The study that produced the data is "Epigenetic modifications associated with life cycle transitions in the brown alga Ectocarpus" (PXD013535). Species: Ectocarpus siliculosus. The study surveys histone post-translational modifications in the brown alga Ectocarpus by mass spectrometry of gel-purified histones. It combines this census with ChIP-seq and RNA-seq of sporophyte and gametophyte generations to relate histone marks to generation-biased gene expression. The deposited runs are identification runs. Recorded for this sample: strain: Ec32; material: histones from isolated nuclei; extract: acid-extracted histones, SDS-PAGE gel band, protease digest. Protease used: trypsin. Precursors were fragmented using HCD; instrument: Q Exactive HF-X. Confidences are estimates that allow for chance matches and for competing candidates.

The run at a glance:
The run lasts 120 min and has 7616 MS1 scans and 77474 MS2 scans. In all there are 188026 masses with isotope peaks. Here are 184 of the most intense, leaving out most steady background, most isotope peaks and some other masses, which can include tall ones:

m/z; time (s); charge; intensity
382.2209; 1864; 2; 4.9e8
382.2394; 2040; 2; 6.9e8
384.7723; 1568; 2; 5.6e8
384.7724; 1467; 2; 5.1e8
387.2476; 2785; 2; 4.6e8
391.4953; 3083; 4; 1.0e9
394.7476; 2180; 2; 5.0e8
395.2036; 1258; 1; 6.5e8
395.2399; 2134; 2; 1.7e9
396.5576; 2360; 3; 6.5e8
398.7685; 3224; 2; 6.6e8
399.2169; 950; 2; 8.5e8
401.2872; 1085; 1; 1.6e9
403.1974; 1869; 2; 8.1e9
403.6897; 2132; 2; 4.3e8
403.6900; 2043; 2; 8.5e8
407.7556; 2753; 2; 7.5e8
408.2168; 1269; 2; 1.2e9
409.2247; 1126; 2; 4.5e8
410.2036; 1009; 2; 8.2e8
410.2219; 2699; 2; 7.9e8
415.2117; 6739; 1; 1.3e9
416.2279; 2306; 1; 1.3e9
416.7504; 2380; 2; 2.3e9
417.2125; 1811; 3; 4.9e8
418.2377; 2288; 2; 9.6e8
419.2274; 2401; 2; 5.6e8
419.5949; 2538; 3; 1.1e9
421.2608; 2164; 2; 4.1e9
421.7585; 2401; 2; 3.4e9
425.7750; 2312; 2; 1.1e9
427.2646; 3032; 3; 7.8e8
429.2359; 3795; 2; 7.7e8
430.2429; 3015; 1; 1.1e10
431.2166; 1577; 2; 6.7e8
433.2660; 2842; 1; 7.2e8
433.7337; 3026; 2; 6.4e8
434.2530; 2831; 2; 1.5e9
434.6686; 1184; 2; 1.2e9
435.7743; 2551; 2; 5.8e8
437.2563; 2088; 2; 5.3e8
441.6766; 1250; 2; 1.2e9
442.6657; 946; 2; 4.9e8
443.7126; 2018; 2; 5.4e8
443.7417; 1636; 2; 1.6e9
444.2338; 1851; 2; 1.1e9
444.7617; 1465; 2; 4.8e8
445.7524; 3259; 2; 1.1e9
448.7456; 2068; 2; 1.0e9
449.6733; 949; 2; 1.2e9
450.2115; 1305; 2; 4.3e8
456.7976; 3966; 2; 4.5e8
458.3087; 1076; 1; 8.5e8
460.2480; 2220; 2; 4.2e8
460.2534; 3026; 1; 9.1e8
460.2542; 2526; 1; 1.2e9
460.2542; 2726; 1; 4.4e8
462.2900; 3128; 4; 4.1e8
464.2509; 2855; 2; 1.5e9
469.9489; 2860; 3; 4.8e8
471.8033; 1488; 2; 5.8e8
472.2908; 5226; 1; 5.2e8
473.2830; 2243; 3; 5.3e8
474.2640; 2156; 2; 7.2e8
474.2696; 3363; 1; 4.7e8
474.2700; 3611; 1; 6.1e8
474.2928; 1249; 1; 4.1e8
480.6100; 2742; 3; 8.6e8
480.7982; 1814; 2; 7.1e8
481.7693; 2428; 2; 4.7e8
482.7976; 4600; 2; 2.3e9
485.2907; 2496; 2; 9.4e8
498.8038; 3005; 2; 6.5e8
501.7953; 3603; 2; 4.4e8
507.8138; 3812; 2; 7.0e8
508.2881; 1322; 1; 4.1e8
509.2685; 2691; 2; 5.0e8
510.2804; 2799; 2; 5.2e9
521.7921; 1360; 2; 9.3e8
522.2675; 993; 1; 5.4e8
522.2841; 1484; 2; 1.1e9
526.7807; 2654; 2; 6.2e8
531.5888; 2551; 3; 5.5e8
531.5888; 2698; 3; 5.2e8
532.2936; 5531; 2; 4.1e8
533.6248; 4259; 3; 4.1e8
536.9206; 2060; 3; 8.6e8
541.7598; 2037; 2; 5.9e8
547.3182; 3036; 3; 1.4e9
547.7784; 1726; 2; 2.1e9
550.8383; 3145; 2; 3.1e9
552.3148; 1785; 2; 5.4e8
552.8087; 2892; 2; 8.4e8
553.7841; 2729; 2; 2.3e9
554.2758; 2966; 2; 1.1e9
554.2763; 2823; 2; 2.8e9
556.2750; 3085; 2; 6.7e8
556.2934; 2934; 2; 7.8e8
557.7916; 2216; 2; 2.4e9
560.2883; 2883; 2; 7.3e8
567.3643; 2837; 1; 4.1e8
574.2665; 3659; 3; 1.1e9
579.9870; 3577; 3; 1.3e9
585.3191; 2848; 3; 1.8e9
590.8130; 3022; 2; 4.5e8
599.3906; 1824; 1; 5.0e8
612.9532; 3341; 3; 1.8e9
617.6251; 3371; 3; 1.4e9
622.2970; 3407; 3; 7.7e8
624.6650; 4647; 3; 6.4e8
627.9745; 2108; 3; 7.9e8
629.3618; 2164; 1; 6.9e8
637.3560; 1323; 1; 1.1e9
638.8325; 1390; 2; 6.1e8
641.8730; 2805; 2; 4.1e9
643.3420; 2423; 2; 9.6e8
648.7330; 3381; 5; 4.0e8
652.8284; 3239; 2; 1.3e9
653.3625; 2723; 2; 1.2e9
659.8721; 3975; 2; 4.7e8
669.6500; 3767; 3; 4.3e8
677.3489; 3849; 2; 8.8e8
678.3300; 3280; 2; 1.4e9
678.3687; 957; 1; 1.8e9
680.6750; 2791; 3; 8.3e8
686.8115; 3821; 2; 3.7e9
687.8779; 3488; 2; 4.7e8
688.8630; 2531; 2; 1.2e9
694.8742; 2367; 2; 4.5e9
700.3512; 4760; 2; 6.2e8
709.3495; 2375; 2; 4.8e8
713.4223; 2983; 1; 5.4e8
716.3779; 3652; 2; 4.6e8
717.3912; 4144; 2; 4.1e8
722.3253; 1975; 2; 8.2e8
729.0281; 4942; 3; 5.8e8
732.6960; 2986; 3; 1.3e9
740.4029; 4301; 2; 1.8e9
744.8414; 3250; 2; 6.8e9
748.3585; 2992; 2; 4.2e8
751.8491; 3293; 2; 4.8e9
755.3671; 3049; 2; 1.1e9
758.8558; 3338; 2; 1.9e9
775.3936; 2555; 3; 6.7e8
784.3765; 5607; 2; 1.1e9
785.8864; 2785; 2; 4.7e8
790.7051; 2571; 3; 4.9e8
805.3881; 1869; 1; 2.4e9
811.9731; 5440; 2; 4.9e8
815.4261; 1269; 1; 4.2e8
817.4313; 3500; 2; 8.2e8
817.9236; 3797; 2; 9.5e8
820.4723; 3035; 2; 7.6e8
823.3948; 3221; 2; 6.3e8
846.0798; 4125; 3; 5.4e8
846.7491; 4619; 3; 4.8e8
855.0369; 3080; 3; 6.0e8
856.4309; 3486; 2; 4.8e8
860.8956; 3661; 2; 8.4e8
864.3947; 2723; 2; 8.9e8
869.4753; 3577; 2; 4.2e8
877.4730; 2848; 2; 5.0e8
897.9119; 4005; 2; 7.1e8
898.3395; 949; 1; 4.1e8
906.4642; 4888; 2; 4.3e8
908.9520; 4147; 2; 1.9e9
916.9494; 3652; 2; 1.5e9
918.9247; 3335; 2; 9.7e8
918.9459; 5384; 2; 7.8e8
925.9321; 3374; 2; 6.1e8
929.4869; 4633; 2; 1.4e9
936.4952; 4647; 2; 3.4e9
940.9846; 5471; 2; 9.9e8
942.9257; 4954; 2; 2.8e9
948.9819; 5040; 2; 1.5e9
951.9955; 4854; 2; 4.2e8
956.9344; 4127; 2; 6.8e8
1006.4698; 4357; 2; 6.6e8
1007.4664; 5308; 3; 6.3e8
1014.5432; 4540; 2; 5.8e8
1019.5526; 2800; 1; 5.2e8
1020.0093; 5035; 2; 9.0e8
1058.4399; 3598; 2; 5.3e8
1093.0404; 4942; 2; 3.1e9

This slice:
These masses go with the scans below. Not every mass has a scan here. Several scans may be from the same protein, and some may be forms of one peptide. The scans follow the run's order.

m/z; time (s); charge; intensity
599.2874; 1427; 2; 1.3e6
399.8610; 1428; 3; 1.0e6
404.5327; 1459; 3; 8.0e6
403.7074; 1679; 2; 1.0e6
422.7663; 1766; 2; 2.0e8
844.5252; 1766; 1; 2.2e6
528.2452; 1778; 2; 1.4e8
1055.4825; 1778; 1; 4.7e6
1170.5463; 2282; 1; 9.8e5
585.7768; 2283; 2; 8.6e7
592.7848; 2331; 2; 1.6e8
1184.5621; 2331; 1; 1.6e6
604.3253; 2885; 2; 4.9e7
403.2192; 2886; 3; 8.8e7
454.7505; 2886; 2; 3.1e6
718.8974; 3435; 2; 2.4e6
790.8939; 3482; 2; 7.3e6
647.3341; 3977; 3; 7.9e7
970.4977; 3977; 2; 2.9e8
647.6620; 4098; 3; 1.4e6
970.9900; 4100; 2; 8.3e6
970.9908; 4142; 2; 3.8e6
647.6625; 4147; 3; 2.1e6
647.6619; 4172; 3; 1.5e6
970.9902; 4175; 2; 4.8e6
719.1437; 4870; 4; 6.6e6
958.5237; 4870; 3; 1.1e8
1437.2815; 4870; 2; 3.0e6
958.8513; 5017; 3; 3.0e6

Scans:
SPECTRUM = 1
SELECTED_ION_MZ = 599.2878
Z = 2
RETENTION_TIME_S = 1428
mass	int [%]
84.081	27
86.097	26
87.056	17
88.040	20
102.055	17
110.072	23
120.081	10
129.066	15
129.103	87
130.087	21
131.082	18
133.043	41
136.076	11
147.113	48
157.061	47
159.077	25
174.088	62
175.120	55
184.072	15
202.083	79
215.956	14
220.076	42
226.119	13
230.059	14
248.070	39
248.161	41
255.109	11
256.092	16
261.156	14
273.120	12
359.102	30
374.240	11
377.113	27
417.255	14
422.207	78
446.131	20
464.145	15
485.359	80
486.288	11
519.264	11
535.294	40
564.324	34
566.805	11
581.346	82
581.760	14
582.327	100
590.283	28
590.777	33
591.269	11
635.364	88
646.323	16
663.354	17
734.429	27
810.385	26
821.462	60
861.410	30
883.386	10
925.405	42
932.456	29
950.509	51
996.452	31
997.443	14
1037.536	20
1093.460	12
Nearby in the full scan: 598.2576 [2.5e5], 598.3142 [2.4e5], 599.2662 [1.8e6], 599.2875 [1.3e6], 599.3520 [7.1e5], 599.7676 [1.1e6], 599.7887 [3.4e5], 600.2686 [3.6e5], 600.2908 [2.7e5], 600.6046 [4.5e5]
Marked peaks:
y1 175.120
y3 417.255
y4 564.324
y5 635.364
y6 734.429
y7 821.462
y8 950.509
y9 1037.536
y9²⁺ 519.264
b2 248.070
b3 377.113
b4 464.145
b2-H2O 230.059
b3-H2O 359.102
b4-H2O 446.131
a1 133.043
a2 220.076
prec-H2O²⁺ 590.283
prec-NH3²⁺ 590.777
immonium K-NH3 84.081
immonium N 87.056
immonium E 102.055
immonium F 120.081
Candidate sequences:
1) C(cam)SESVAFNKR (almost certain, 99%)
From: Photosystem I reaction center subunit III (psaF, D1J7A8)

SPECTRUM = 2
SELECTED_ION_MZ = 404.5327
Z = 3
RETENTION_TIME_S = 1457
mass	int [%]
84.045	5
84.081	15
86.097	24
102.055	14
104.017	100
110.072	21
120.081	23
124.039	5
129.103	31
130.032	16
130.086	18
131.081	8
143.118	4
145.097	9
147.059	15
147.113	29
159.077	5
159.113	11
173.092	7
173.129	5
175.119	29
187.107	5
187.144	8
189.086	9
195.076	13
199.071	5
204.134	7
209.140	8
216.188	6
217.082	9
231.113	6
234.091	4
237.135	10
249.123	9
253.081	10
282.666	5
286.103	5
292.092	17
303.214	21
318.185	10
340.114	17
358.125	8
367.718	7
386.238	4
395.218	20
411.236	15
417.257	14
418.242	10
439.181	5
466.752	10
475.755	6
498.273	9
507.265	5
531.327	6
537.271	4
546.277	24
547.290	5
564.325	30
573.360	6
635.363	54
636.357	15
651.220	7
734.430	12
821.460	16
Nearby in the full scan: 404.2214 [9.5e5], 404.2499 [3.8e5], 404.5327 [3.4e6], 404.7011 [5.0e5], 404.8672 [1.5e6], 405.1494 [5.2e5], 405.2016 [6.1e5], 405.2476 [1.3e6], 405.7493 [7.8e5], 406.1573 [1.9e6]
Against scan 1, the neutral mass is about 14.02 Da heavier. The peaks in common include scan 1's y1, y3, y4, y5, y6 and y7.
Marked peaks:
y1 175.119
y2 303.214
y3 417.257
y4 564.325
y4²⁺ 282.666
y5 635.363
y5²⁺ 318.185
y6 734.430
y6²⁺ 367.718
y7 821.460
y7²⁺ 411.236
y8²⁺ 475.755
y8-H2O²⁺ 466.752
a1 147.059
a2 234.091
immonium E-H2O 84.045
immonium K-NH3 84.081
immonium E 102.055
immonium F 120.081
Candidate sequences:
1) C(pam)SESVAFNKR (more likely than not, 75%)
From: Photosystem I reaction center subunit III (psaF, D1J7A8), if the peptide is right

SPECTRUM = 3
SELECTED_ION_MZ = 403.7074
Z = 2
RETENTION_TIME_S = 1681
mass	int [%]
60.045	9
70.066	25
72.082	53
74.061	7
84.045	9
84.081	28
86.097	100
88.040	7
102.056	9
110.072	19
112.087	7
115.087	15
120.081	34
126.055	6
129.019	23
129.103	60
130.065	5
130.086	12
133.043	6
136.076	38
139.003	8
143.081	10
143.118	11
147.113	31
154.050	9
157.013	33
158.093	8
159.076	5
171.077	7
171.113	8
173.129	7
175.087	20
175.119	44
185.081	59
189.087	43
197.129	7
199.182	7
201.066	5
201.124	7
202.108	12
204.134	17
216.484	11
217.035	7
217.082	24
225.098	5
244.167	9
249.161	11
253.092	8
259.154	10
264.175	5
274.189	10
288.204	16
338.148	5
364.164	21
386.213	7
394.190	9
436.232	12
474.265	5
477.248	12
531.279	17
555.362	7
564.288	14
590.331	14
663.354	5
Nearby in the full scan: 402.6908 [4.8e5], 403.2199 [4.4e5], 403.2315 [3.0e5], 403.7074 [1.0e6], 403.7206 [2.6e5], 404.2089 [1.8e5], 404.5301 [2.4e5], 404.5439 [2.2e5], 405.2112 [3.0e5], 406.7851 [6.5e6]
Marked peaks:
y1 147.113
y2 204.134
y3 364.164
y4 477.248
y5 590.331
b2 217.082
y1-H2O 129.103
y1-NH3 130.086
a1 60.045
a2 189.087
immonium E-H2O 84.045
immonium K-NH3 84.081
immonium L/I 86.097
immonium E 102.056
immonium C(cam) 133.043
Candidate sequences:
1) SELLC(cam)GK (almost certain, 98%)
From: Photosystem I reaction center subunit III (psaF, D1J7A8)

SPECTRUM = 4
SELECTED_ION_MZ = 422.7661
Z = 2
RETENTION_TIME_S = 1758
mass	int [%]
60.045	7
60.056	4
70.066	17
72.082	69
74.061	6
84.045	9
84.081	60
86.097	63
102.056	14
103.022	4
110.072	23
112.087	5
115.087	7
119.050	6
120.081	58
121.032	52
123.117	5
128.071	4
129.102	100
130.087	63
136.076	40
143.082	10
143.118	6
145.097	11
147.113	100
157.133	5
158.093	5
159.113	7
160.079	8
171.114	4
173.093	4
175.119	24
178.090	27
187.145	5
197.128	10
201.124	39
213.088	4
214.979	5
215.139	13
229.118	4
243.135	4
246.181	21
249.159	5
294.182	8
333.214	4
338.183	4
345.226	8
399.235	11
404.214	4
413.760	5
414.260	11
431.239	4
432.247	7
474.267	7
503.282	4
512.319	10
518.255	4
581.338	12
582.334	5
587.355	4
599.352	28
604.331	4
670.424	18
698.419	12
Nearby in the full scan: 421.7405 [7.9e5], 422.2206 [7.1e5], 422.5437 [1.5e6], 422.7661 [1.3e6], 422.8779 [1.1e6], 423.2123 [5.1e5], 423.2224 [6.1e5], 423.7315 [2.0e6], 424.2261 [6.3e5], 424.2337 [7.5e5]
Marked peaks:
y1 147.113
y2 246.181
y3 333.214
b3 399.235
b4 512.319
b5 599.352
b6 698.419
y1-H2O 129.102
y1-NH3 130.087
y4-NH3²⁺ 215.139
b5-H2O 581.338
a6 670.424
prec-H2O²⁺ 413.760
LS internal 201.124
LE internal 243.135
immonium S 60.045
immonium V 72.082
immonium E-H2O 84.045
immonium K-NH3 84.081
immonium L/I 86.097
immonium E 102.056
immonium R-NH3 112.087
Candidate sequences:
1) RLELSVK (highly likely, 95%)
From: Photosystem I reaction center subunit III (psaF, D1J7A8)

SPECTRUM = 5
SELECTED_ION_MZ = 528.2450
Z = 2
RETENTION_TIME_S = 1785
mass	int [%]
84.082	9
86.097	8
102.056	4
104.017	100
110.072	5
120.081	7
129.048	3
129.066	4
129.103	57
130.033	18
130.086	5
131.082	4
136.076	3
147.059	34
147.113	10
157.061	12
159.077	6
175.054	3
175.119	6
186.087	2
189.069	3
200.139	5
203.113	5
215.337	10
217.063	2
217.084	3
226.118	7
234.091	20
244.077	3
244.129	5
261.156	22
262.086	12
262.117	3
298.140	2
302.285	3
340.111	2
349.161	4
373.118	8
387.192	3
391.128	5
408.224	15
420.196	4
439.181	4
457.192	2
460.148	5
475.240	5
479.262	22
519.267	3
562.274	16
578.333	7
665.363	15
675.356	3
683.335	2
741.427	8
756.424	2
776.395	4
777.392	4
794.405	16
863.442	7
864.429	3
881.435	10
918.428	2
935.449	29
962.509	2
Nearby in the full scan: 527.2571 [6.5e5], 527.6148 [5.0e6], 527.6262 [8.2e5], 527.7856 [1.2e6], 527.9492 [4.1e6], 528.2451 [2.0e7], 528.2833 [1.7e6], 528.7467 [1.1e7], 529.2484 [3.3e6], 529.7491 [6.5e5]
Marked peaks:
y1 147.113
y2 261.156
y3 408.224
y4 479.262
y5 578.333
y6 665.363
y7 794.405
y8 881.435
b2 262.086
b3 391.128
y1-H2O 129.103
y1-NH3 130.086
y2-NH3 244.129
y7-H2O 776.395
b2-H2O 244.077
b3-H2O 373.118
b4-H2O 460.148
a1 147.059
a2 234.091
immonium K-NH3 84.082
immonium E 102.056
immonium F 120.081
Candidate sequences:
1) C(pam)SESVAFNK (highly likely, 90%)
From: Photosystem I reaction center subunit III (psaF, D1J7A8)

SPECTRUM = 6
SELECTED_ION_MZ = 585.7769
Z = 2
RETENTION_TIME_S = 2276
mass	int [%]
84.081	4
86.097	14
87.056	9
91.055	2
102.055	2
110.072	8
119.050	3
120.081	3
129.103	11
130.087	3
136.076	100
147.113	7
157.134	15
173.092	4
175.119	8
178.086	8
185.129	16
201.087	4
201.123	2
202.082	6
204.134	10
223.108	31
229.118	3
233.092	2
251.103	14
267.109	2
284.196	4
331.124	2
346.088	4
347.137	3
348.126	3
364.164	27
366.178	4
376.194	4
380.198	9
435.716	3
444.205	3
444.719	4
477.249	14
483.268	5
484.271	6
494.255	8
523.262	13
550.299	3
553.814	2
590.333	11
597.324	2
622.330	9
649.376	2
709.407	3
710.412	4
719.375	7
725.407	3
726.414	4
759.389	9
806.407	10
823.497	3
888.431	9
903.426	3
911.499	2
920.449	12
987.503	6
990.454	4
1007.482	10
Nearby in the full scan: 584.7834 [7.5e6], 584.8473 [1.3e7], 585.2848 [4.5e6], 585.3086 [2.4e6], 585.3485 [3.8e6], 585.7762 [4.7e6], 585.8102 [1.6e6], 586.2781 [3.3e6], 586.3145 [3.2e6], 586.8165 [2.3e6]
Relative to scan 3, this peptide measures about 364.14 Da heavier. The peaks in common include that scan's y1, y2, y3, y4 and y5.
Marked peaks:
y1 147.113
y2 204.134
y3 364.164
y4 477.249
y5 590.333
y6 719.375
y7 806.407
y8 920.449
y9 1007.482
b2 251.103
y1-H2O 129.103
y1-NH3 130.087
y8-NH3 903.426
y9-NH3 990.454
b2-H2O 233.092
b3-H2O 347.137
a2 223.108
SN internal 202.082
NSE internal 331.124
NSEL internal 444.205
immonium K-NH3 84.081
immonium L/I 86.097
immonium N 87.056
immonium E 102.055
immonium Y 136.076
Candidate sequences:
1) YSNSELLC(cam)GK (almost certain, 99%)
From: Photosystem I reaction center subunit III (psaF, D1J7A8)
Probably mixed in: AIVEHVFGGSR, 2+, precursor 586.31. Ions: y1 175.119, b2 185.129, b3 284.196, y4 376.194, y5 523.262, b5 550.299, y6 622.330, y7 759.389, y8 888.431, y9 987.503

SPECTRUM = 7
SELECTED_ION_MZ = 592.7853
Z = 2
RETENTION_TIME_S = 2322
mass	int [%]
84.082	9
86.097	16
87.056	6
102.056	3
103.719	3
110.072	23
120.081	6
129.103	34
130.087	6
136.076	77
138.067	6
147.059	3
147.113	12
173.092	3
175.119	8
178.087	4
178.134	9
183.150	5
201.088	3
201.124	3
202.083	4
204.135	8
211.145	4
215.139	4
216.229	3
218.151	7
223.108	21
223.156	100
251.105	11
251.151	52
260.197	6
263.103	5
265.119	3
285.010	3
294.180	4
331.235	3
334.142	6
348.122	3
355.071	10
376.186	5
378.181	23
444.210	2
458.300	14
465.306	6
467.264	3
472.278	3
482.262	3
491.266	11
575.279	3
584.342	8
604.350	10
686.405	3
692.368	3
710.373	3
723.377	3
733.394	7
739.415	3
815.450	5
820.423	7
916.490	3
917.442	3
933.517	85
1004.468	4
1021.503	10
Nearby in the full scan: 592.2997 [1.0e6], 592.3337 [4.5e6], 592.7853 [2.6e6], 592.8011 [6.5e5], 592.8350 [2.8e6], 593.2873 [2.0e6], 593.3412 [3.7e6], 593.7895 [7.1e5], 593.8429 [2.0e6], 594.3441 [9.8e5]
Compared with scan 6, this peptide measures about 14.02 Da heavier. Recurring here: that scan's b2, y1 and y2. Shifted by that mass: scan 6's y3 to 378.181, y4 to 491.266, y5 to 604.350, y6 to 733.394, y7 to 820.423.
Marked peaks:
y1 147.113
y2 204.135
y3 378.181
y4 491.266
y5 604.350
y6 733.394
y7 820.423
y9 1021.503
b2 251.105
y1-H2O 129.103
y1-NH3 130.087
y8-NH3 917.442
y9-NH3 1004.468
b3-NH3 348.122
a2 223.108
NSEL internal 444.210
immonium K-NH3 84.082
immonium L/I 86.097
immonium N 87.056
immonium E 102.056
immonium Y 136.076
Candidate sequences:
1) YSNSELLC(pam)GK (highly likely, 90%)
From: Photosystem I reaction center subunit III (psaF, D1J7A8)

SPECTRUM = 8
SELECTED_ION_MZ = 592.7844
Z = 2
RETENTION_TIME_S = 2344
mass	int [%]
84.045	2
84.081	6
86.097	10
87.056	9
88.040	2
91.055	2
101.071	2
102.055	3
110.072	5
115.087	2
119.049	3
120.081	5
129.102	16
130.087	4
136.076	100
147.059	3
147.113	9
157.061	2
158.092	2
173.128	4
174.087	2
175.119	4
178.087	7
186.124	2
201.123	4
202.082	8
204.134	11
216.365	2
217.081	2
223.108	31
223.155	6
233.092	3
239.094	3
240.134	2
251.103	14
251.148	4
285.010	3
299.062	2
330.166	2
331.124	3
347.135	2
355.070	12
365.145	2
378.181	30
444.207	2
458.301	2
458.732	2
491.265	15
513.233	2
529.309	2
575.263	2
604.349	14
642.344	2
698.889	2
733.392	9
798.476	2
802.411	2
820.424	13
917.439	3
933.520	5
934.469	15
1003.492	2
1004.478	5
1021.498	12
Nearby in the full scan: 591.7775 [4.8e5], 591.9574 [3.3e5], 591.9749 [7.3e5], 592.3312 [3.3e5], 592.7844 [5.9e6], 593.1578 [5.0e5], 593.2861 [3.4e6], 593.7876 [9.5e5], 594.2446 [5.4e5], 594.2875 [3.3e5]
Same precursor as scan 7 and at about the same time. The peaks in common include scan 7's y1, y2, y3, y4, y5, y6, y7 and y9.
Marked peaks:
y1 147.113
y2 204.134
y3 378.181
y4 491.265
y5 604.349
y6 733.392
y7 820.424
y8 934.469
y9 1021.498
b2 251.103
b3 365.145
y1-H2O 129.102
y1-NH3 130.087
y2-H2O 186.124
y7-H2O 802.411
y8-NH3 917.439
y8-H2O²⁺ 458.732
y9-H2O 1003.492
y9-NH3 1004.478
b2-H2O 233.092
b3-H2O 347.135
a2 223.108
SN-CO internal 174.087
SN internal 202.082
SE internal 217.081
SEL internal 330.166
NSE internal 331.124
NSEL internal 444.207
immonium E-H2O 84.045
immonium K-NH3 84.081
immonium L/I 86.097
immonium N 87.056
immonium E 102.055
immonium Y 136.076
Candidate sequences:
1) YSNSELLC(pam)GK (highly likely, 90%)
From: Photosystem I reaction center subunit III (psaF, D1J7A8)

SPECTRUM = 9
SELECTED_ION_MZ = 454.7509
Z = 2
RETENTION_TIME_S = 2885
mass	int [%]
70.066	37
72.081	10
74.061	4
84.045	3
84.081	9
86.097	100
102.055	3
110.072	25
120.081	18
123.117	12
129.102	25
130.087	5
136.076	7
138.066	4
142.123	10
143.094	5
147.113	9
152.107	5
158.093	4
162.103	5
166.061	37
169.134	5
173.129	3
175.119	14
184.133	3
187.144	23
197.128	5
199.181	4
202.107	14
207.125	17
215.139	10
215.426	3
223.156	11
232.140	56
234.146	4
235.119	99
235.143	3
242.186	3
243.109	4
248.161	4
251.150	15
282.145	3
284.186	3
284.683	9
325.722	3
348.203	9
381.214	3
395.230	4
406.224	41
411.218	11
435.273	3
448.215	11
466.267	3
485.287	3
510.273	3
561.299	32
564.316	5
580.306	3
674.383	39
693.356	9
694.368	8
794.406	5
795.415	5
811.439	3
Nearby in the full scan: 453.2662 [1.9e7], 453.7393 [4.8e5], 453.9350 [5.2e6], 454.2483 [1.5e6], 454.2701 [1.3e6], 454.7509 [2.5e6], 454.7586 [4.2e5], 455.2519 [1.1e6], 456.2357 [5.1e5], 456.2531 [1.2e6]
Marked peaks:
y1 175.119
y2 232.140
y4 448.215
y5 561.299
y6 674.383
y7 811.439
y7²⁺ 406.224
b2 235.119
b3 348.203
y1-NH3 158.093
a2 207.125
IT-CO internal 187.144
IT-H2O internal 197.128
IT internal 215.139
HL-CO internal 223.156
HL internal 251.150
immonium P 70.066
immonium T 74.061
immonium L/I 86.097
immonium H 110.072
Candidate sequences:
1) PHLITDGR (almost certain, 99%)
From: Photosystem I reaction center subunit III (psaF, D1J7A8)

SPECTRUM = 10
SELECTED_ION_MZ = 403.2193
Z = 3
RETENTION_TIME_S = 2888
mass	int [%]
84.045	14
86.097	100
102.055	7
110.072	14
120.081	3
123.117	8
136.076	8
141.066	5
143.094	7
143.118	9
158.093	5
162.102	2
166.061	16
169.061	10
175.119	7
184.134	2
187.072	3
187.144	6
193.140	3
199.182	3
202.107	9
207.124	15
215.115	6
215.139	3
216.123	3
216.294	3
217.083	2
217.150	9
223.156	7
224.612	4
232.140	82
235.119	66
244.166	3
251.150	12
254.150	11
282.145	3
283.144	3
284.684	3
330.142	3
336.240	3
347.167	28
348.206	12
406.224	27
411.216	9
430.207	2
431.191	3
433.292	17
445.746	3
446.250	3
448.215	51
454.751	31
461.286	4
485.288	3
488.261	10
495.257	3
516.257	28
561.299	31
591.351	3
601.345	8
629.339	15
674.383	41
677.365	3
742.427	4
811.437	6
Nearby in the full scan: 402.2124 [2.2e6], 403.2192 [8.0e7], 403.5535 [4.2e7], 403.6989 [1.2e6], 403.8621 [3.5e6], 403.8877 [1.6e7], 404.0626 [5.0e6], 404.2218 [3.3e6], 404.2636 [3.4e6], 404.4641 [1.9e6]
Relative to scan 9, this peptide measures about 299.15 Da heavier. Shared peaks include that scan's y1, y2, y4, y5, y6, y7 and y7²⁺.
Marked peaks:
y1 175.119
y2 232.140
y3 347.167
y4 448.215
y4²⁺ 224.612
y5 561.299
y6 674.383
y7 811.437
y7²⁺ 406.224
y8²⁺ 454.751
b2 187.072
y1-NH3 158.093
y2-NH3 215.115
y3-NH3 330.142
y4-H2O 430.207
y4-NH3 431.191
y8-H2O²⁺ 445.746
b2-H2O 169.061
b3-H2O 282.145
b5-H2O 516.257
b6-H2O 629.339
b7-H2O 742.427
a1 102.055
IT-CO internal 187.144
PH-CO internal 207.124
IT internal 215.139
TD internal 217.083
HL-CO internal 223.156
PH internal 235.119
HL internal 251.150
LPH internal 348.206
LPHL internal 461.286
PHLITD internal 677.365
immonium E-H2O 84.045
immonium L/I 86.097
immonium H 110.072
y8-H2O²⁺+i 446.250
Candidate sequences:
1) EGLPHLITDGR (almost certain, 99%)
From: Photosystem I reaction center subunit III (psaF, D1J7A8)

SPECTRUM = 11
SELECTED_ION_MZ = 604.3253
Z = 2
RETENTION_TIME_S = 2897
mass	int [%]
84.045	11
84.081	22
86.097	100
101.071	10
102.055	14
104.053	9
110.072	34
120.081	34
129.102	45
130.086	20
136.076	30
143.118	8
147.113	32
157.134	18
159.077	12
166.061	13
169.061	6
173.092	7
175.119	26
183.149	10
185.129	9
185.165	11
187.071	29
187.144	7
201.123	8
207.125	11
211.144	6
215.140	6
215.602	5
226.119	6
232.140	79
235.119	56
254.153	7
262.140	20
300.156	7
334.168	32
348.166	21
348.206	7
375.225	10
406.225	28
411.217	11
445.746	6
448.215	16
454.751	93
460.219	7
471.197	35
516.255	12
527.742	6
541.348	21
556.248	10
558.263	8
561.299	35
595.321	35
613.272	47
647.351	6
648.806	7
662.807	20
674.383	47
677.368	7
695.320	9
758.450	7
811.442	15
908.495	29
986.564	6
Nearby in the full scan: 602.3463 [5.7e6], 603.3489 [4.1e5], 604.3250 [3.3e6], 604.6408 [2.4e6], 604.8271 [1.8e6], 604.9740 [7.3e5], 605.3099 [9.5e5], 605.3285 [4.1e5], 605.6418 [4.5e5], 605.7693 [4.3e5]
Same neutral mass as scan 10, in a different charge state and at about the same time. Recurring here: that scan's y1, y2, y4, y5, y6, y7, y7²⁺ and y8²⁺.
Marked peaks:
y1 175.119
y2 232.140
y4 448.215
y5 561.299
y6 674.383
y7 811.442
y7²⁺ 406.225
y8 908.495
y8²⁺ 454.751
b2 187.071
b3 300.156
b6 647.351
y8-H2O²⁺ 445.746
b2-H2O 169.061
b5-H2O 516.255
a1 102.055
a2 159.077
prec-H2O²⁺ 595.321
LP-CO internal 183.149
IT-CO internal 187.144
PH-CO internal 207.125
LP internal 211.144
IT internal 215.140
PH internal 235.119
immonium E-H2O 84.045
immonium L/I 86.097
immonium H 110.072
Candidate sequences:
1) EGLPHLITDGR (almost certain, 99%)
From: Photosystem I reaction center subunit III (psaF, D1J7A8)

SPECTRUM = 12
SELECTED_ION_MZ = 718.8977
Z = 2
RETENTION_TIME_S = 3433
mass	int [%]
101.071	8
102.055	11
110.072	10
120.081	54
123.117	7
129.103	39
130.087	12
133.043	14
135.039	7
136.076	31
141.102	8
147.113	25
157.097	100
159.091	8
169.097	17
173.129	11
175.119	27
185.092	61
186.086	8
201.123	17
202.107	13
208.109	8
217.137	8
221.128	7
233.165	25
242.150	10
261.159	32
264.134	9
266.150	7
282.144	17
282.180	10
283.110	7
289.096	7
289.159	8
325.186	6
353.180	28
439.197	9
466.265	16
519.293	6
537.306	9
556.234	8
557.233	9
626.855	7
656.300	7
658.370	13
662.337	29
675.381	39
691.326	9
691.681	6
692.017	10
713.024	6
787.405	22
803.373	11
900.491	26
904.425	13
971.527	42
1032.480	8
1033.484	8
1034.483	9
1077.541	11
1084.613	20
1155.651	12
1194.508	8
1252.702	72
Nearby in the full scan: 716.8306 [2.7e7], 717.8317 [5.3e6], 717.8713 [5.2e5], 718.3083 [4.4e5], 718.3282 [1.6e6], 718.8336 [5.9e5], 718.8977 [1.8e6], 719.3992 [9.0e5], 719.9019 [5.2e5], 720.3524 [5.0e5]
Marked peaks:
y1 175.119
y2 289.159
y5 658.370
y6 787.405
y7 900.491
y8 971.527
y9 1084.613
y10 1155.651
y11 1252.702
y11²⁺ 626.855
y12²⁺ 675.381
b2 185.092
b3 282.144
b4 353.180
b5 466.265
b6 537.306
b3-H2O 264.134
b6-H2O 519.293
a2 157.097
a4 325.186
PA-CO internal 141.102
PA internal 169.097
QI internal 242.150
PPA internal 266.150
PAL internal 282.180
immonium Q 101.071
immonium E 102.055
Candidate sequences:
1) SPPALALEQQINR (almost certain, 99%)
From: Photosystem I reaction center subunit III (psaF, D1J7A8)

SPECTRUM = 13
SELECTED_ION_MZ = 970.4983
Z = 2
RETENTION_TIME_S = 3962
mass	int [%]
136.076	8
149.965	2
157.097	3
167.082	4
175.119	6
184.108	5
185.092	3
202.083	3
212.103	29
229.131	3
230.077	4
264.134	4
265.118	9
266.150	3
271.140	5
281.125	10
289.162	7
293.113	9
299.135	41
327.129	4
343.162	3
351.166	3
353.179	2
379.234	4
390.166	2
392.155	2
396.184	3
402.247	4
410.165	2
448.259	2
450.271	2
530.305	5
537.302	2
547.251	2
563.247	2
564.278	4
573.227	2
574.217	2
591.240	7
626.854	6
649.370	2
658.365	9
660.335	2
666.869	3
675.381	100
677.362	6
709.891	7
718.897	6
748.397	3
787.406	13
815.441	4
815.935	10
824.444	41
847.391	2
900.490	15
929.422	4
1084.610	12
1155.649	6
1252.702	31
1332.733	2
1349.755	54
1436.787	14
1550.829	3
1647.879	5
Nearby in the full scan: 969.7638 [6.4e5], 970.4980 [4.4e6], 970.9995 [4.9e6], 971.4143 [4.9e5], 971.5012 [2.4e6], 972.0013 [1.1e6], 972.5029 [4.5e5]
Relative to scan 12, this peptide measures about 503.20 Da heavier. The peaks in common include that scan's y5, y6, y7, y9, y10, y11, y11²⁺ and y12²⁺.
Marked peaks:
y1 175.119
y2 289.162
y3 402.247
y4 530.305
y5 658.365
y6 787.406
y7 900.490
y9 1084.610
y10 1155.649
y11 1252.702
y11²⁺ 626.854
y12 1349.755
y12²⁺ 675.381
y13 1436.787
y13²⁺ 718.897
y14 1550.829
y15 1647.879
y15²⁺ 824.444
b2 293.113
b3 390.166
b5 591.240
y12-NH3 1332.733
y12-NH3²⁺ 666.869
y13-H2O²⁺ 709.891
y15-H2O²⁺ 815.441
y15-NH3²⁺ 815.935
b5-H2O 573.227
b5-NH3 574.217
a2 265.118
a5 563.247
SP-CO internal 157.097
SP-H2O internal 167.082
PN-CO internal 184.108
SP internal 185.092
NS internal 202.083
PN internal 212.103
PPA internal 266.150
PNS-H2O internal 281.125
PNS internal 299.135
PPAL internal 379.234
PPALA internal 450.271
PNSPPA internal 564.278
immonium Y 136.076
Candidate sequences:
1) YEPNSPPALALEQQINR (almost certain, 99%)
From: Photosystem I reaction center subunit III (psaF, D1J7A8)

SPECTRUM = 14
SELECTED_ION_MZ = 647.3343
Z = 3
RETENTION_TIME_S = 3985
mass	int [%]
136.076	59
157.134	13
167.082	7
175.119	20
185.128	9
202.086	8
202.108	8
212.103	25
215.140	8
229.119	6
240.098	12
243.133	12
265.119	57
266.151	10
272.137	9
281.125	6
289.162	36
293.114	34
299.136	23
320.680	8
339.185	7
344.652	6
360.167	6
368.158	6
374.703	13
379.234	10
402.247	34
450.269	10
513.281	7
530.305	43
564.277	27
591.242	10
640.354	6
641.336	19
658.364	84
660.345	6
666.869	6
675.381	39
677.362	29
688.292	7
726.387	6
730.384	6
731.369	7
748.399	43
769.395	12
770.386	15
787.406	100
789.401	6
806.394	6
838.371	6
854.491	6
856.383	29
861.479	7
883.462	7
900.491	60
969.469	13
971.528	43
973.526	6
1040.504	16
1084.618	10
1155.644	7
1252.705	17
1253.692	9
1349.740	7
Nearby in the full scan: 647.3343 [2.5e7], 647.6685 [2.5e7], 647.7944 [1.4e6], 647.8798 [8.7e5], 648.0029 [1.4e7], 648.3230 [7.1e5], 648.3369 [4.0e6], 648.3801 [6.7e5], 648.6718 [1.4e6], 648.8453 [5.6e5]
The same neutral mass as scan 13, at another charge and at about the same time. Recurring here: scan 13's y4, y5, y6, y7, y9, y10, y11 and y12²⁺.
Marked peaks:
y1 175.119
y2 289.162
y3 402.247
y4 530.305
y5 658.364
y6 787.406
y7 900.491
y8 971.528
y9 1084.618
y10 1155.644
y11 1252.705
y12²⁺ 675.381
b2 293.114
b5 591.242
b6 688.292
b8 856.383
b9 969.469
b10 1040.504
y2-NH3 272.137
y4-NH3 513.281
y6-H2O 769.395
y6-NH3 770.386
y7-NH3 883.462
y12-NH3²⁺ 666.869
b8-H2O 838.371
a2 265.119
prec-H2O³⁺ 641.336
AL-CO internal 157.134
AL internal 185.128
PN internal 212.103
LE-CO internal 215.140
LE internal 243.133
PPA internal 266.151
PNS-H2O internal 281.125
PNS internal 299.136
PPAL internal 379.234
PPALA internal 450.269
PNSPPA internal 564.277
immonium Y 136.076
Candidate sequences:
1) YEPNSPPALALEQQINR (almost certain, 99%)
From: Photosystem I reaction center subunit III (psaF, D1J7A8)

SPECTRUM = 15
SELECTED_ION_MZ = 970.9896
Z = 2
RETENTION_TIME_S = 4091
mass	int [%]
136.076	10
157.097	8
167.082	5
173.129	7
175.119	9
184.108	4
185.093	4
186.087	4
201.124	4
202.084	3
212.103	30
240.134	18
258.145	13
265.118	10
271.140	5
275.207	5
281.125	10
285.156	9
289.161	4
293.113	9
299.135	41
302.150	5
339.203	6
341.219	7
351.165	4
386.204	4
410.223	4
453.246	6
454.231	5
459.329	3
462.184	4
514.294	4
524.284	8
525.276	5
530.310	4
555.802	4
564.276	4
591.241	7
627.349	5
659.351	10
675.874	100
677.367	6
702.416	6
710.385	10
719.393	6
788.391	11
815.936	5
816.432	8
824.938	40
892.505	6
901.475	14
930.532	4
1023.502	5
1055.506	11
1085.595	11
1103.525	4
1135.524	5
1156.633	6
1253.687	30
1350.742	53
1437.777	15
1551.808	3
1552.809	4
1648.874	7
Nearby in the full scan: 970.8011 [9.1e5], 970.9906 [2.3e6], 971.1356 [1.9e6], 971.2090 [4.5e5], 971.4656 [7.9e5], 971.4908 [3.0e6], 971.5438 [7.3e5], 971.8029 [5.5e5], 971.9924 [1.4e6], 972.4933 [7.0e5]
Compared with scan 13, the neutral mass is about 0.98 Da heavier. The peaks in common include scan 13's b2, b5, y1, y2 and y4. Moved by the same mass: that scan's y5 to 659.351, y6 to 788.391, y7 to 901.475, y9 to 1085.595, y10 to 1156.633.
Marked peaks:
y1 175.119
y2 289.161
y4 530.310
y5 659.351
y6 788.391
y7 901.475
y9 1085.595
y10 1156.633
y11 1253.687
y11²⁺ 627.349
y12 1350.742
y12²⁺ 675.874
y13 1437.777
y13²⁺ 719.393
y14 1551.808
y15 1648.874
y15²⁺ 824.938
b2 293.113
b5 591.241
y13-H2O²⁺ 710.385
y15-H2O²⁺ 815.936
y15-NH3²⁺ 816.432
a2 265.118
SP-CO internal 157.097
SP-H2O internal 167.082
PN-CO internal 184.108
SP internal 185.093
NS internal 202.084
PN internal 212.103
PNS-H2O internal 281.125
PNS internal 299.135
PNSPPA internal 564.276
immonium Y 136.076
y14+i 1552.809
Candidate sequences:
1) YEPNSPPALALEQ(deam)QINR (highly likely, 85%)
2) YEPNSPPALALEQQ(deam)INR (less likely, 10%)
The site of the modification is ambiguous.
From: Photosystem I reaction center subunit III (psaF, D1J7A8)

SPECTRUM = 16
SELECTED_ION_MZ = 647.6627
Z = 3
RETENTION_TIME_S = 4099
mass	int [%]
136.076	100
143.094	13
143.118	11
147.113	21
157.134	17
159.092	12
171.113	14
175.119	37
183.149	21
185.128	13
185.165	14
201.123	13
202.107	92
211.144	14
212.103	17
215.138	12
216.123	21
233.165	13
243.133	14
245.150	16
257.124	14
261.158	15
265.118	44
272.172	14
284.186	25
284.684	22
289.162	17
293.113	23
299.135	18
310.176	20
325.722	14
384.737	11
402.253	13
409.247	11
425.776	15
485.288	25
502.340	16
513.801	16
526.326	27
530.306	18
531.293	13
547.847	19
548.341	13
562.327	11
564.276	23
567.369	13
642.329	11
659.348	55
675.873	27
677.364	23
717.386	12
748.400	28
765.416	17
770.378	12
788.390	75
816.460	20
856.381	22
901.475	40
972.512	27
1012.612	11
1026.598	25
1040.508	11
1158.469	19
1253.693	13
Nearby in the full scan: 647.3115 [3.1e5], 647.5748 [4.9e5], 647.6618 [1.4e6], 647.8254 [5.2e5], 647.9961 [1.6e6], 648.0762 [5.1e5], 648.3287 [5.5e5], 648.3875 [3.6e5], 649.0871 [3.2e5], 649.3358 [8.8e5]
Marked peaks:
y1 175.119
y2 289.162
y4 530.306
y5 659.348
y6 788.390
y7 901.475
y8 972.512
y11 1253.693
y12²⁺ 675.873
b2 293.113
b8 856.381
b10 1040.508
y6-H2O 770.378
a2 265.118
PNS internal 299.135
PNSPPA internal 564.276
immonium Y 136.076
Candidate sequences:
1) YEPNSPPALALEQ(deam)QINR (about even, 45%)
2) YEPNSPPALALEQQ(deam)INR (about even, 40%)
3) YEPNSPPALALEQQIN(deam)R (less likely, 10%)
The site of the modification is ambiguous.
From: Photosystem I reaction center subunit III (psaF, D1J7A8)

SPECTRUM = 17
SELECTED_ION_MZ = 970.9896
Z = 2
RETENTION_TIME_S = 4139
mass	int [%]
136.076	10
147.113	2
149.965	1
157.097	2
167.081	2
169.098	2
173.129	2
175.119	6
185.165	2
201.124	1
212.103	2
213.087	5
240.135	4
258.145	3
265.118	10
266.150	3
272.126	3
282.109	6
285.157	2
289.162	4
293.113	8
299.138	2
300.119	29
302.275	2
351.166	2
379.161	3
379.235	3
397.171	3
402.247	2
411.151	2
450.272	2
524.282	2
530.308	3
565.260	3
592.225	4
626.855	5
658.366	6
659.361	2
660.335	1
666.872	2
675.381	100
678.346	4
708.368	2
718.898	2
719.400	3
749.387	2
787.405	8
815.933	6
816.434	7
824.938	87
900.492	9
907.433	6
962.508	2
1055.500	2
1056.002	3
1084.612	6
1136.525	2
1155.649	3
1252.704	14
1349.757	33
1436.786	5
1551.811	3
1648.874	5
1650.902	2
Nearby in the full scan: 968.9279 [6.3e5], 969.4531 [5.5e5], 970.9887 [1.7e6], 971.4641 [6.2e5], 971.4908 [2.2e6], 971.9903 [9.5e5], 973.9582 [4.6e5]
The same precursor as scan 15. A modification may sit on another residue here, which would move the fragments between the two sites. Shared peaks include that scan's b2, y1, y2, y4, y14, y15 and y15²⁺.
Marked peaks:
y1 175.119
y2 289.162
y3 402.247
y4 530.308
y5 658.366
y6 787.405
y7 900.492
y9 1084.612
y10 1155.649
y11 1252.704
y11²⁺ 626.855
y12 1349.757
y12²⁺ 675.381
y13 1436.786
y13²⁺ 718.898
y14 1551.811
y15 1648.874
y15²⁺ 824.938
b2 293.113
b5 592.225
y12-NH3²⁺ 666.872
y15-H2O²⁺ 815.933
a2 265.118
PA internal 169.098
PN(deam) internal 213.087
PPA internal 266.150
PN(deam)S-H2O internal 282.109
PN(deam)S internal 300.119
PPAL internal 379.235
PN(deam)SP internal 397.171
PPALA internal 450.272
PN(deam)SPPA internal 565.260
immonium Y 136.076
y13²⁺+i 719.400
y15-H2O²⁺+i 816.434
Candidate sequences:
1) YEPN(deam)SPPALALEQQINR (almost certain, 99%)
From: Photosystem I reaction center subunit III (psaF, D1J7A8)

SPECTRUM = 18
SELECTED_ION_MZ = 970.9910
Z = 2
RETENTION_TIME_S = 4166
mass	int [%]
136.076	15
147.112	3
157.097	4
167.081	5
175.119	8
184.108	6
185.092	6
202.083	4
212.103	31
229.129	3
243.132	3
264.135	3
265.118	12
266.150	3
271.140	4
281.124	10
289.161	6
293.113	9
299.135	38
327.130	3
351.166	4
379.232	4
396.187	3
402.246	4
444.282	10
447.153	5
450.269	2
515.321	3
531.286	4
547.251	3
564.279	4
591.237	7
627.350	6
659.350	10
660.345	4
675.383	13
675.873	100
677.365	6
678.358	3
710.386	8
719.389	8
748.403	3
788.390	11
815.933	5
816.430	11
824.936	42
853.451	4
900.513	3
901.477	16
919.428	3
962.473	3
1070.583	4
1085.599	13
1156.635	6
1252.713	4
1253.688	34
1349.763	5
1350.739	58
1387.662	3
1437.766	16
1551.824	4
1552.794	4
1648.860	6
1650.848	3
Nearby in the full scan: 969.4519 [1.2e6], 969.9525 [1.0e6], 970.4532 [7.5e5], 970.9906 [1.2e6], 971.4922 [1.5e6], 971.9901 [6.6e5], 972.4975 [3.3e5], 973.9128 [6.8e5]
The same precursor as scan 15. A modification may sit on another residue here, which would move the fragments between the two sites. Shared peaks include scan 15's y11²⁺, y12, y12²⁺, y13, y13²⁺, y14, y15 and y15²⁺.
Marked peaks:
y1 175.119
y2 289.161
y3 402.246
y4 531.286
y5 659.350
y6 788.390
y7 901.477
y9 1085.599
y10 1156.635
y11 1253.688
y11²⁺ 627.350
y12 1350.739
y12²⁺ 675.873
y13 1437.766
y13²⁺ 719.389
y14 1551.824
y15 1648.860
y15²⁺ 824.936
b2 293.113
b5 591.237
y13-H2O²⁺ 710.386
y15-H2O²⁺ 815.933
y15-NH3²⁺ 816.430
a2 265.118
prec-NH3²⁺ 962.473
SP-CO internal 157.097
SP-H2O internal 167.081
PN-CO internal 184.108
SP internal 185.092
NS internal 202.083
PN internal 212.103
LE internal 243.132
PPA internal 266.150
PNS-H2O internal 281.124
PNS internal 299.135
PPAL internal 379.232
PNSP internal 396.187
PPALA internal 450.269
PNSPPA internal 564.279
immonium Y 136.076
Candidate sequences:
1) YEPNSPPALALEQQ(deam)INR (highly likely, 90%)
2) YEPNSPPALALEQ(deam)QINR (less likely, 5%)
The site of the modification is ambiguous.
From: Photosystem I reaction center subunit III (psaF, D1J7A8)

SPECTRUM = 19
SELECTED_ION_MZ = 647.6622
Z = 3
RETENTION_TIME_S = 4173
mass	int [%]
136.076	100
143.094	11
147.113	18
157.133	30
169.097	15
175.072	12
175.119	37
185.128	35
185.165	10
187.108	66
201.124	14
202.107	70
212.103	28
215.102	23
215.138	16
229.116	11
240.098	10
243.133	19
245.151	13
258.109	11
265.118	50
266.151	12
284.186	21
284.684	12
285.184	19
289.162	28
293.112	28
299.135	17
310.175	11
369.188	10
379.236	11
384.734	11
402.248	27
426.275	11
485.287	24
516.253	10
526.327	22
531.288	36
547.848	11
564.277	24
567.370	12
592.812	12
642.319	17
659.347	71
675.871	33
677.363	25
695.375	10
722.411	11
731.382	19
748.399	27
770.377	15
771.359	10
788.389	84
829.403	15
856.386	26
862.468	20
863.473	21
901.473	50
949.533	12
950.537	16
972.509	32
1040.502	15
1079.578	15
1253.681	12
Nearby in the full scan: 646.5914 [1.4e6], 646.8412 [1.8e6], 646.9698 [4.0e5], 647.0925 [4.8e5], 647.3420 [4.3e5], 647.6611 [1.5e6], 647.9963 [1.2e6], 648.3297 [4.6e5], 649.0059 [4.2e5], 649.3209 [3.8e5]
The same neutral mass as scan 15, in a different charge state. A modification may sit on another residue here, which would move the fragments between the two sites. The peaks in common include scan 15's b2, y1, y2, y5, y6, y7, y11 and y12²⁺.
Marked peaks:
y1 175.119
y2 289.162
y3 402.248
y4 531.288
y4²⁺ 266.151
y5 659.347
y6 788.389
y7 901.473
y8 972.509
y11 1253.681
y12²⁺ 675.871
b2 293.112
b8 856.386
b10 1040.502
y5-NH3 642.319
y6-H2O 770.377
y6-NH3 771.359
a2 265.118
AL-CO internal 157.133
PA internal 169.097
AL internal 185.128
PN internal 212.103
LE-CO internal 215.138
EQ-H2O internal 240.098
LE internal 243.133
EQ internal 258.109
PNS internal 299.135
PPAL internal 379.236
PNSPPA internal 564.277
immonium Y 136.076
Candidate sequences:
1) YEPNSPPALALEQQ(deam)INR (highly likely, 90%)
2) YEPNSPPALALEQQIN(deam)R (less likely, 10%)
The site of the modification is ambiguous.
From: Photosystem I reaction center subunit III (psaF, D1J7A8)

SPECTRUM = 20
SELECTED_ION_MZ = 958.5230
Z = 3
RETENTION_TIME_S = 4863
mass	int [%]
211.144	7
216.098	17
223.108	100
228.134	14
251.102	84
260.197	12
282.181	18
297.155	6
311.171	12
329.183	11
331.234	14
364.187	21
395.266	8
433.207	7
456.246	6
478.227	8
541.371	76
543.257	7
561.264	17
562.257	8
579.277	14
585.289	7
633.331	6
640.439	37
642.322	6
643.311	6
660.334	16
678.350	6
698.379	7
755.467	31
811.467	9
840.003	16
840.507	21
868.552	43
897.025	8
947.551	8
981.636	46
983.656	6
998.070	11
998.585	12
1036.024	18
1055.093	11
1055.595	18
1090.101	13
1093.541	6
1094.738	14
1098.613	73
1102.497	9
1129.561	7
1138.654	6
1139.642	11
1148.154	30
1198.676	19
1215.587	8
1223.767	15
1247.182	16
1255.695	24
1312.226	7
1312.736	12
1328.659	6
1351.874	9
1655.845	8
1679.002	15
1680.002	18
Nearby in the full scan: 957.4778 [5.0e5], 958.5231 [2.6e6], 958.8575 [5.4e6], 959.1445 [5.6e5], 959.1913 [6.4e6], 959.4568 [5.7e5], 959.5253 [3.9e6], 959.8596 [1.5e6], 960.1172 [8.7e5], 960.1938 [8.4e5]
Marked peaks:
y2 260.197
y3 331.234
y5 541.371
y6 640.439
y7 755.467
y8 868.552
y9 981.636
y11 1223.767
y12 1351.874
y15 1679.002
y15²⁺ 840.003
y16²⁺ 897.025
y17²⁺ 947.551
y18²⁺ 998.070
y19²⁺ 1055.093
y20²⁺ 1098.613
y21²⁺ 1148.154
y22²⁺ 1198.676
y23²⁺ 1255.695
y24²⁺ 1312.226
b2 251.102
b3 364.187
b4 478.227
b5 579.277
b6 678.350
y20-NH3²⁺ 1090.101
y21-NH3²⁺ 1139.642
y23-NH3²⁺ 1247.182
b5-H2O 561.264
b5-NH3 562.257
b6-H2O 660.334
a2 223.108
PL internal 211.144
NT internal 216.098
LN internal 228.134
PLA internal 282.181
LNT-H2O internal 311.171
LNT internal 329.183
PLAL internal 395.266
PTEK internal 456.246
PTEKE internal 585.289
y15²⁺+i 840.507
y19²⁺+i 1055.595
y24²⁺+i 1312.736
y15+i 1680.002
Candidate sequences:
1) SYLNTVSNTTNPTEKEIIIDVPLALK (almost certain, 99%)
From: Photosystem I reaction center subunit III (psaF, D1J7A8)

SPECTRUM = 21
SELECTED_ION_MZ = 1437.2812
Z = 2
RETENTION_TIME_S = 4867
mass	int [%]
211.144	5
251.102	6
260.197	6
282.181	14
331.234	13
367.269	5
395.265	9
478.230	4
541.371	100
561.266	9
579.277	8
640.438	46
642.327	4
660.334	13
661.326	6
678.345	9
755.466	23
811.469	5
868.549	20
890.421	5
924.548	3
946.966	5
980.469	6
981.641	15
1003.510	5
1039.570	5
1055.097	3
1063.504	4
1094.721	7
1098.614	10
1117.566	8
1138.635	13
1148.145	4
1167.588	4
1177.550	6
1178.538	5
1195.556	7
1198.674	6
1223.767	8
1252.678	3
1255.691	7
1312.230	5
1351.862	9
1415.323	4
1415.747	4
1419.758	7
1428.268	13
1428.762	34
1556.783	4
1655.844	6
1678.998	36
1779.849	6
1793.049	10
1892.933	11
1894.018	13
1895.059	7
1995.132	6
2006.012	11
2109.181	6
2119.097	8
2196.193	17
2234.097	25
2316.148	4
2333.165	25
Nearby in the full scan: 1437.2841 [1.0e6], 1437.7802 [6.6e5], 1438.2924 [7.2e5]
Same neutral mass as scan 20, in a different charge state and at about the same time. Shared peaks include that scan's y12, y15, y19²⁺, y20²⁺, y21²⁺, y22²⁺, y23²⁺ and y24²⁺.
Marked peaks:
y2 260.197
y3 331.234
y5 541.371
y6 640.438
y7 755.466
y8 868.549
y9 981.641
y10 1094.721
y11 1223.767
y12 1351.862
y15 1678.998
y16 1793.049
y18 1995.132
y19 2109.181
y19²⁺ 1055.097
y20 2196.193
y20²⁺ 1098.614
y21²⁺ 1148.145
y22²⁺ 1198.674
y23²⁺ 1255.691
y24²⁺ 1312.230
b2 251.102
b4 478.230
b5 579.277
b6 678.345
b9 980.469
b11 1195.556
b16 1779.849
b16²⁺ 890.421
b17 1892.933
b17²⁺ 946.966
b18 2006.012
b18²⁺ 1003.510
b19 2119.097
b20 2234.097
b20²⁺ 1117.566
b21 2333.165
b5-H2O 561.266
b6-H2O 660.334
b6-NH3 661.326
b10-H2O 1063.504
b11-H2O 1177.550
b11-NH3 1178.538
b21-NH3 2316.148
prec-H2O²⁺ 1428.268
prec-NH3²⁺ 1428.762
PL internal 211.144
PLA internal 282.181
PLAL internal 395.265
Candidate sequences:
1) SYLNTVSNTTNPTEKEIIIDVPLALK (almost certain, 99%)
From: Photosystem I reaction center subunit III (psaF, D1J7A8)

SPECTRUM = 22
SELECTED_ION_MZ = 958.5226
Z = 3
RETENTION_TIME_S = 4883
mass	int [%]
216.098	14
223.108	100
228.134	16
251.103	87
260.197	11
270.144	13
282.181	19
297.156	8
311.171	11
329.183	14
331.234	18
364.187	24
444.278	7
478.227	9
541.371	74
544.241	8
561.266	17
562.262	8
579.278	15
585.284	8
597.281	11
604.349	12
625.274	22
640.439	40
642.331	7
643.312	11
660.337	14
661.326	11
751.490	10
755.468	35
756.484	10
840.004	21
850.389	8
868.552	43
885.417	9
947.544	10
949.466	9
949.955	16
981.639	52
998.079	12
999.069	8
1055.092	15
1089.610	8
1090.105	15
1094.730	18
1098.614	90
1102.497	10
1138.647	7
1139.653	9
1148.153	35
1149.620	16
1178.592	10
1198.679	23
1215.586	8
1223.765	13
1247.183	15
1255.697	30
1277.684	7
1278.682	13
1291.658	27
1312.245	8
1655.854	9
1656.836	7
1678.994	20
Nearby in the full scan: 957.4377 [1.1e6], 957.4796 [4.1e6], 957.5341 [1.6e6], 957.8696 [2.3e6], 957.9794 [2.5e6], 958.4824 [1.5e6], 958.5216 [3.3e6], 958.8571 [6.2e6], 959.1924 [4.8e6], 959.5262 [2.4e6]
Same precursor as scan 20 and at about the same time. The peaks in common include scan 20's y17²⁺, y18²⁺, y19²⁺, y20²⁺, y21²⁺, y22²⁺, y23²⁺ and y24²⁺.
Marked peaks:
y2 260.197
y3 331.234
y5 541.371
y6 640.439
y7 755.468
y8 868.552
y9 981.639
y10 1094.730
y11 1223.765
y15 1678.994
y15²⁺ 840.004
y17²⁺ 947.544
y18²⁺ 998.079
y19²⁺ 1055.092
y20²⁺ 1098.614
y21²⁺ 1148.153
y22²⁺ 1198.679
y23²⁺ 1255.697
y24²⁺ 1312.245
b2 251.103
b3 364.187
b4 478.227
b5 579.278
y20-H2O²⁺ 1089.610
y20-NH3²⁺ 1090.105
y23-NH3²⁺ 1247.183
b5-H2O 561.266
b6-H2O 660.337
b6-NH3 661.326
a2 223.108
NT internal 216.098
LN internal 228.134
PLA internal 282.181
LNT-H2O internal 311.171
LNT internal 329.183
PTEKE internal 585.284
Candidate sequences:
1) SYLNTVSNTTNPTEKEIIIDVPLALK (almost certain, 99%)
From: Photosystem I reaction center subunit III (psaF, D1J7A8)

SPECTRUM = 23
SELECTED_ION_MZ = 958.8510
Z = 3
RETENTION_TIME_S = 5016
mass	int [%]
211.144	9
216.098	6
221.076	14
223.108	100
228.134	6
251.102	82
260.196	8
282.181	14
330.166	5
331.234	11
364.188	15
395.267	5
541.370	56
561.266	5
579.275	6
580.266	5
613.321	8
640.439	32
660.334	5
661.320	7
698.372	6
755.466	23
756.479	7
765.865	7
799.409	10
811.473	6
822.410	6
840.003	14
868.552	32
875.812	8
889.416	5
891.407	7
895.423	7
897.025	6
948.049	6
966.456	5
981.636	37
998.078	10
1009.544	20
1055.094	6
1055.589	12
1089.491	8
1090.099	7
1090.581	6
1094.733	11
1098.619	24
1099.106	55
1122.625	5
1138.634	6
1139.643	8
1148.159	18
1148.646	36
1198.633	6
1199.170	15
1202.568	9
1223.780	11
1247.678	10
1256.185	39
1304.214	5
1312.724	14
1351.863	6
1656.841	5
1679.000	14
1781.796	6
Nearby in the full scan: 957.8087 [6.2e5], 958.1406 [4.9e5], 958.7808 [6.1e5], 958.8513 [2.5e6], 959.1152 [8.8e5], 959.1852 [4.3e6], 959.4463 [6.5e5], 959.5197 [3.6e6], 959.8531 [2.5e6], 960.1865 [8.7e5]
Marked peaks:
y2 260.196
y3 331.234
y5 541.370
y6 640.439
y7 755.466
y8 868.552
y9 981.636
y10 1094.733
y11 1223.780
y12 1351.863
y15 1679.000
y15²⁺ 840.003
y16²⁺ 897.025
y18²⁺ 998.078
y19²⁺ 1055.589
y20²⁺ 1099.106
y21²⁺ 1148.646
y22²⁺ 1199.170
y23²⁺ 1256.185
y24²⁺ 1312.724
b2 251.102
b3 364.188
b5 579.275
y20-H2O²⁺ 1090.099
y20-NH3²⁺ 1090.581
y21-H2O²⁺ 1139.643
y23-NH3²⁺ 1247.678
y24-NH3²⁺ 1304.214
b5-H2O 561.266
b6-H2O 660.334
b6-NH3 661.320
a2 223.108
PL internal 211.144
NT internal 216.098
LN internal 228.134
PLA internal 282.181
PLAL internal 395.267
PTEKEI internal 698.372
Candidate sequences:
1) SYLNTVSDTTNPTEKEIIIDVPLALK (almost certain, 99%)
From: Photosystem I reaction center subunit III (psaF, D1J7A8) (or a close relative)

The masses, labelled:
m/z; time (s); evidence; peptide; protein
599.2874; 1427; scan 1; C(cam)SESVAFNKR; psaF
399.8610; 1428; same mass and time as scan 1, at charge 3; C(cam)SESVAFNKR; psaF
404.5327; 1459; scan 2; C(pam)SESVAFNKR (uncertain); psaF, if the peptide is right
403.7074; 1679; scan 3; SELLC(cam)GK; psaF
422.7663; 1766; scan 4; RLELSVK; psaF
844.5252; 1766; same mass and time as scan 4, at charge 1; RLELSVK; psaF
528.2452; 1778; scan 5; C(pam)SESVAFNK; psaF
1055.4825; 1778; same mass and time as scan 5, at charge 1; C(pam)SESVAFNK; psaF
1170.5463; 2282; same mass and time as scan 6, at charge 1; YSNSELLC(cam)GK; psaF
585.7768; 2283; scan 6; YSNSELLC(cam)GK; psaF
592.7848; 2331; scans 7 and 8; YSNSELLC(pam)GK; psaF
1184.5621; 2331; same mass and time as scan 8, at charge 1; YSNSELLC(pam)GK; psaF
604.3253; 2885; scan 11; EGLPHLITDGR; psaF
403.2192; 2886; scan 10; EGLPHLITDGR; psaF
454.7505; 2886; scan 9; PHLITDGR; psaF
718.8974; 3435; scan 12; SPPALALEQQINR; psaF
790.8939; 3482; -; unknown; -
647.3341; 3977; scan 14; YEPNSPPALALEQQINR; psaF
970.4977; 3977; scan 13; YEPNSPPALALEQQINR; psaF
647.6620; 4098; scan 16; YEPNSPPALALEQ(deam)QINR (site uncertain); psaF
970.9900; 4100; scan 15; YEPNSPPALALEQ(deam)QINR (site uncertain); psaF
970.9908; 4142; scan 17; YEPN(deam)SPPALALEQQINR; psaF
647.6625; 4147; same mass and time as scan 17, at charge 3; YEPN(deam)SPPALALEQQINR; psaF
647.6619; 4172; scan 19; YEPNSPPALALEQQ(deam)INR (site uncertain); psaF
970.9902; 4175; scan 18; YEPNSPPALALEQQ(deam)INR (site uncertain); psaF
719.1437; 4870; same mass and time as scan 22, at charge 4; SYLNTVSNTTNPTEKEIIIDVPLALK; psaF
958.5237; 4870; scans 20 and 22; SYLNTVSNTTNPTEKEIIIDVPLALK; psaF
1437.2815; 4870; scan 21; SYLNTVSNTTNPTEKEIIIDVPLALK; psaF
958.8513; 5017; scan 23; SYLNTVSDTTNPTEKEIIIDVPLALK; psaF (or a close relative)

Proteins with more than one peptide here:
- Scans 1, 3, 4, 5, 6, 7, 8, 9, 10, 11, 12, 13, 14, 15, 16, 17, 18, 19, 20, 21, 22 and 23: 11 peptides of Photosystem I reaction center subunit III (psaF, D1J7A8). These scans cover residues 64-79, 88-104, 112-132 and 159-184 of its 217 residues. 1 of the peptides could also come from a close relative. Scan 2 may belong here too.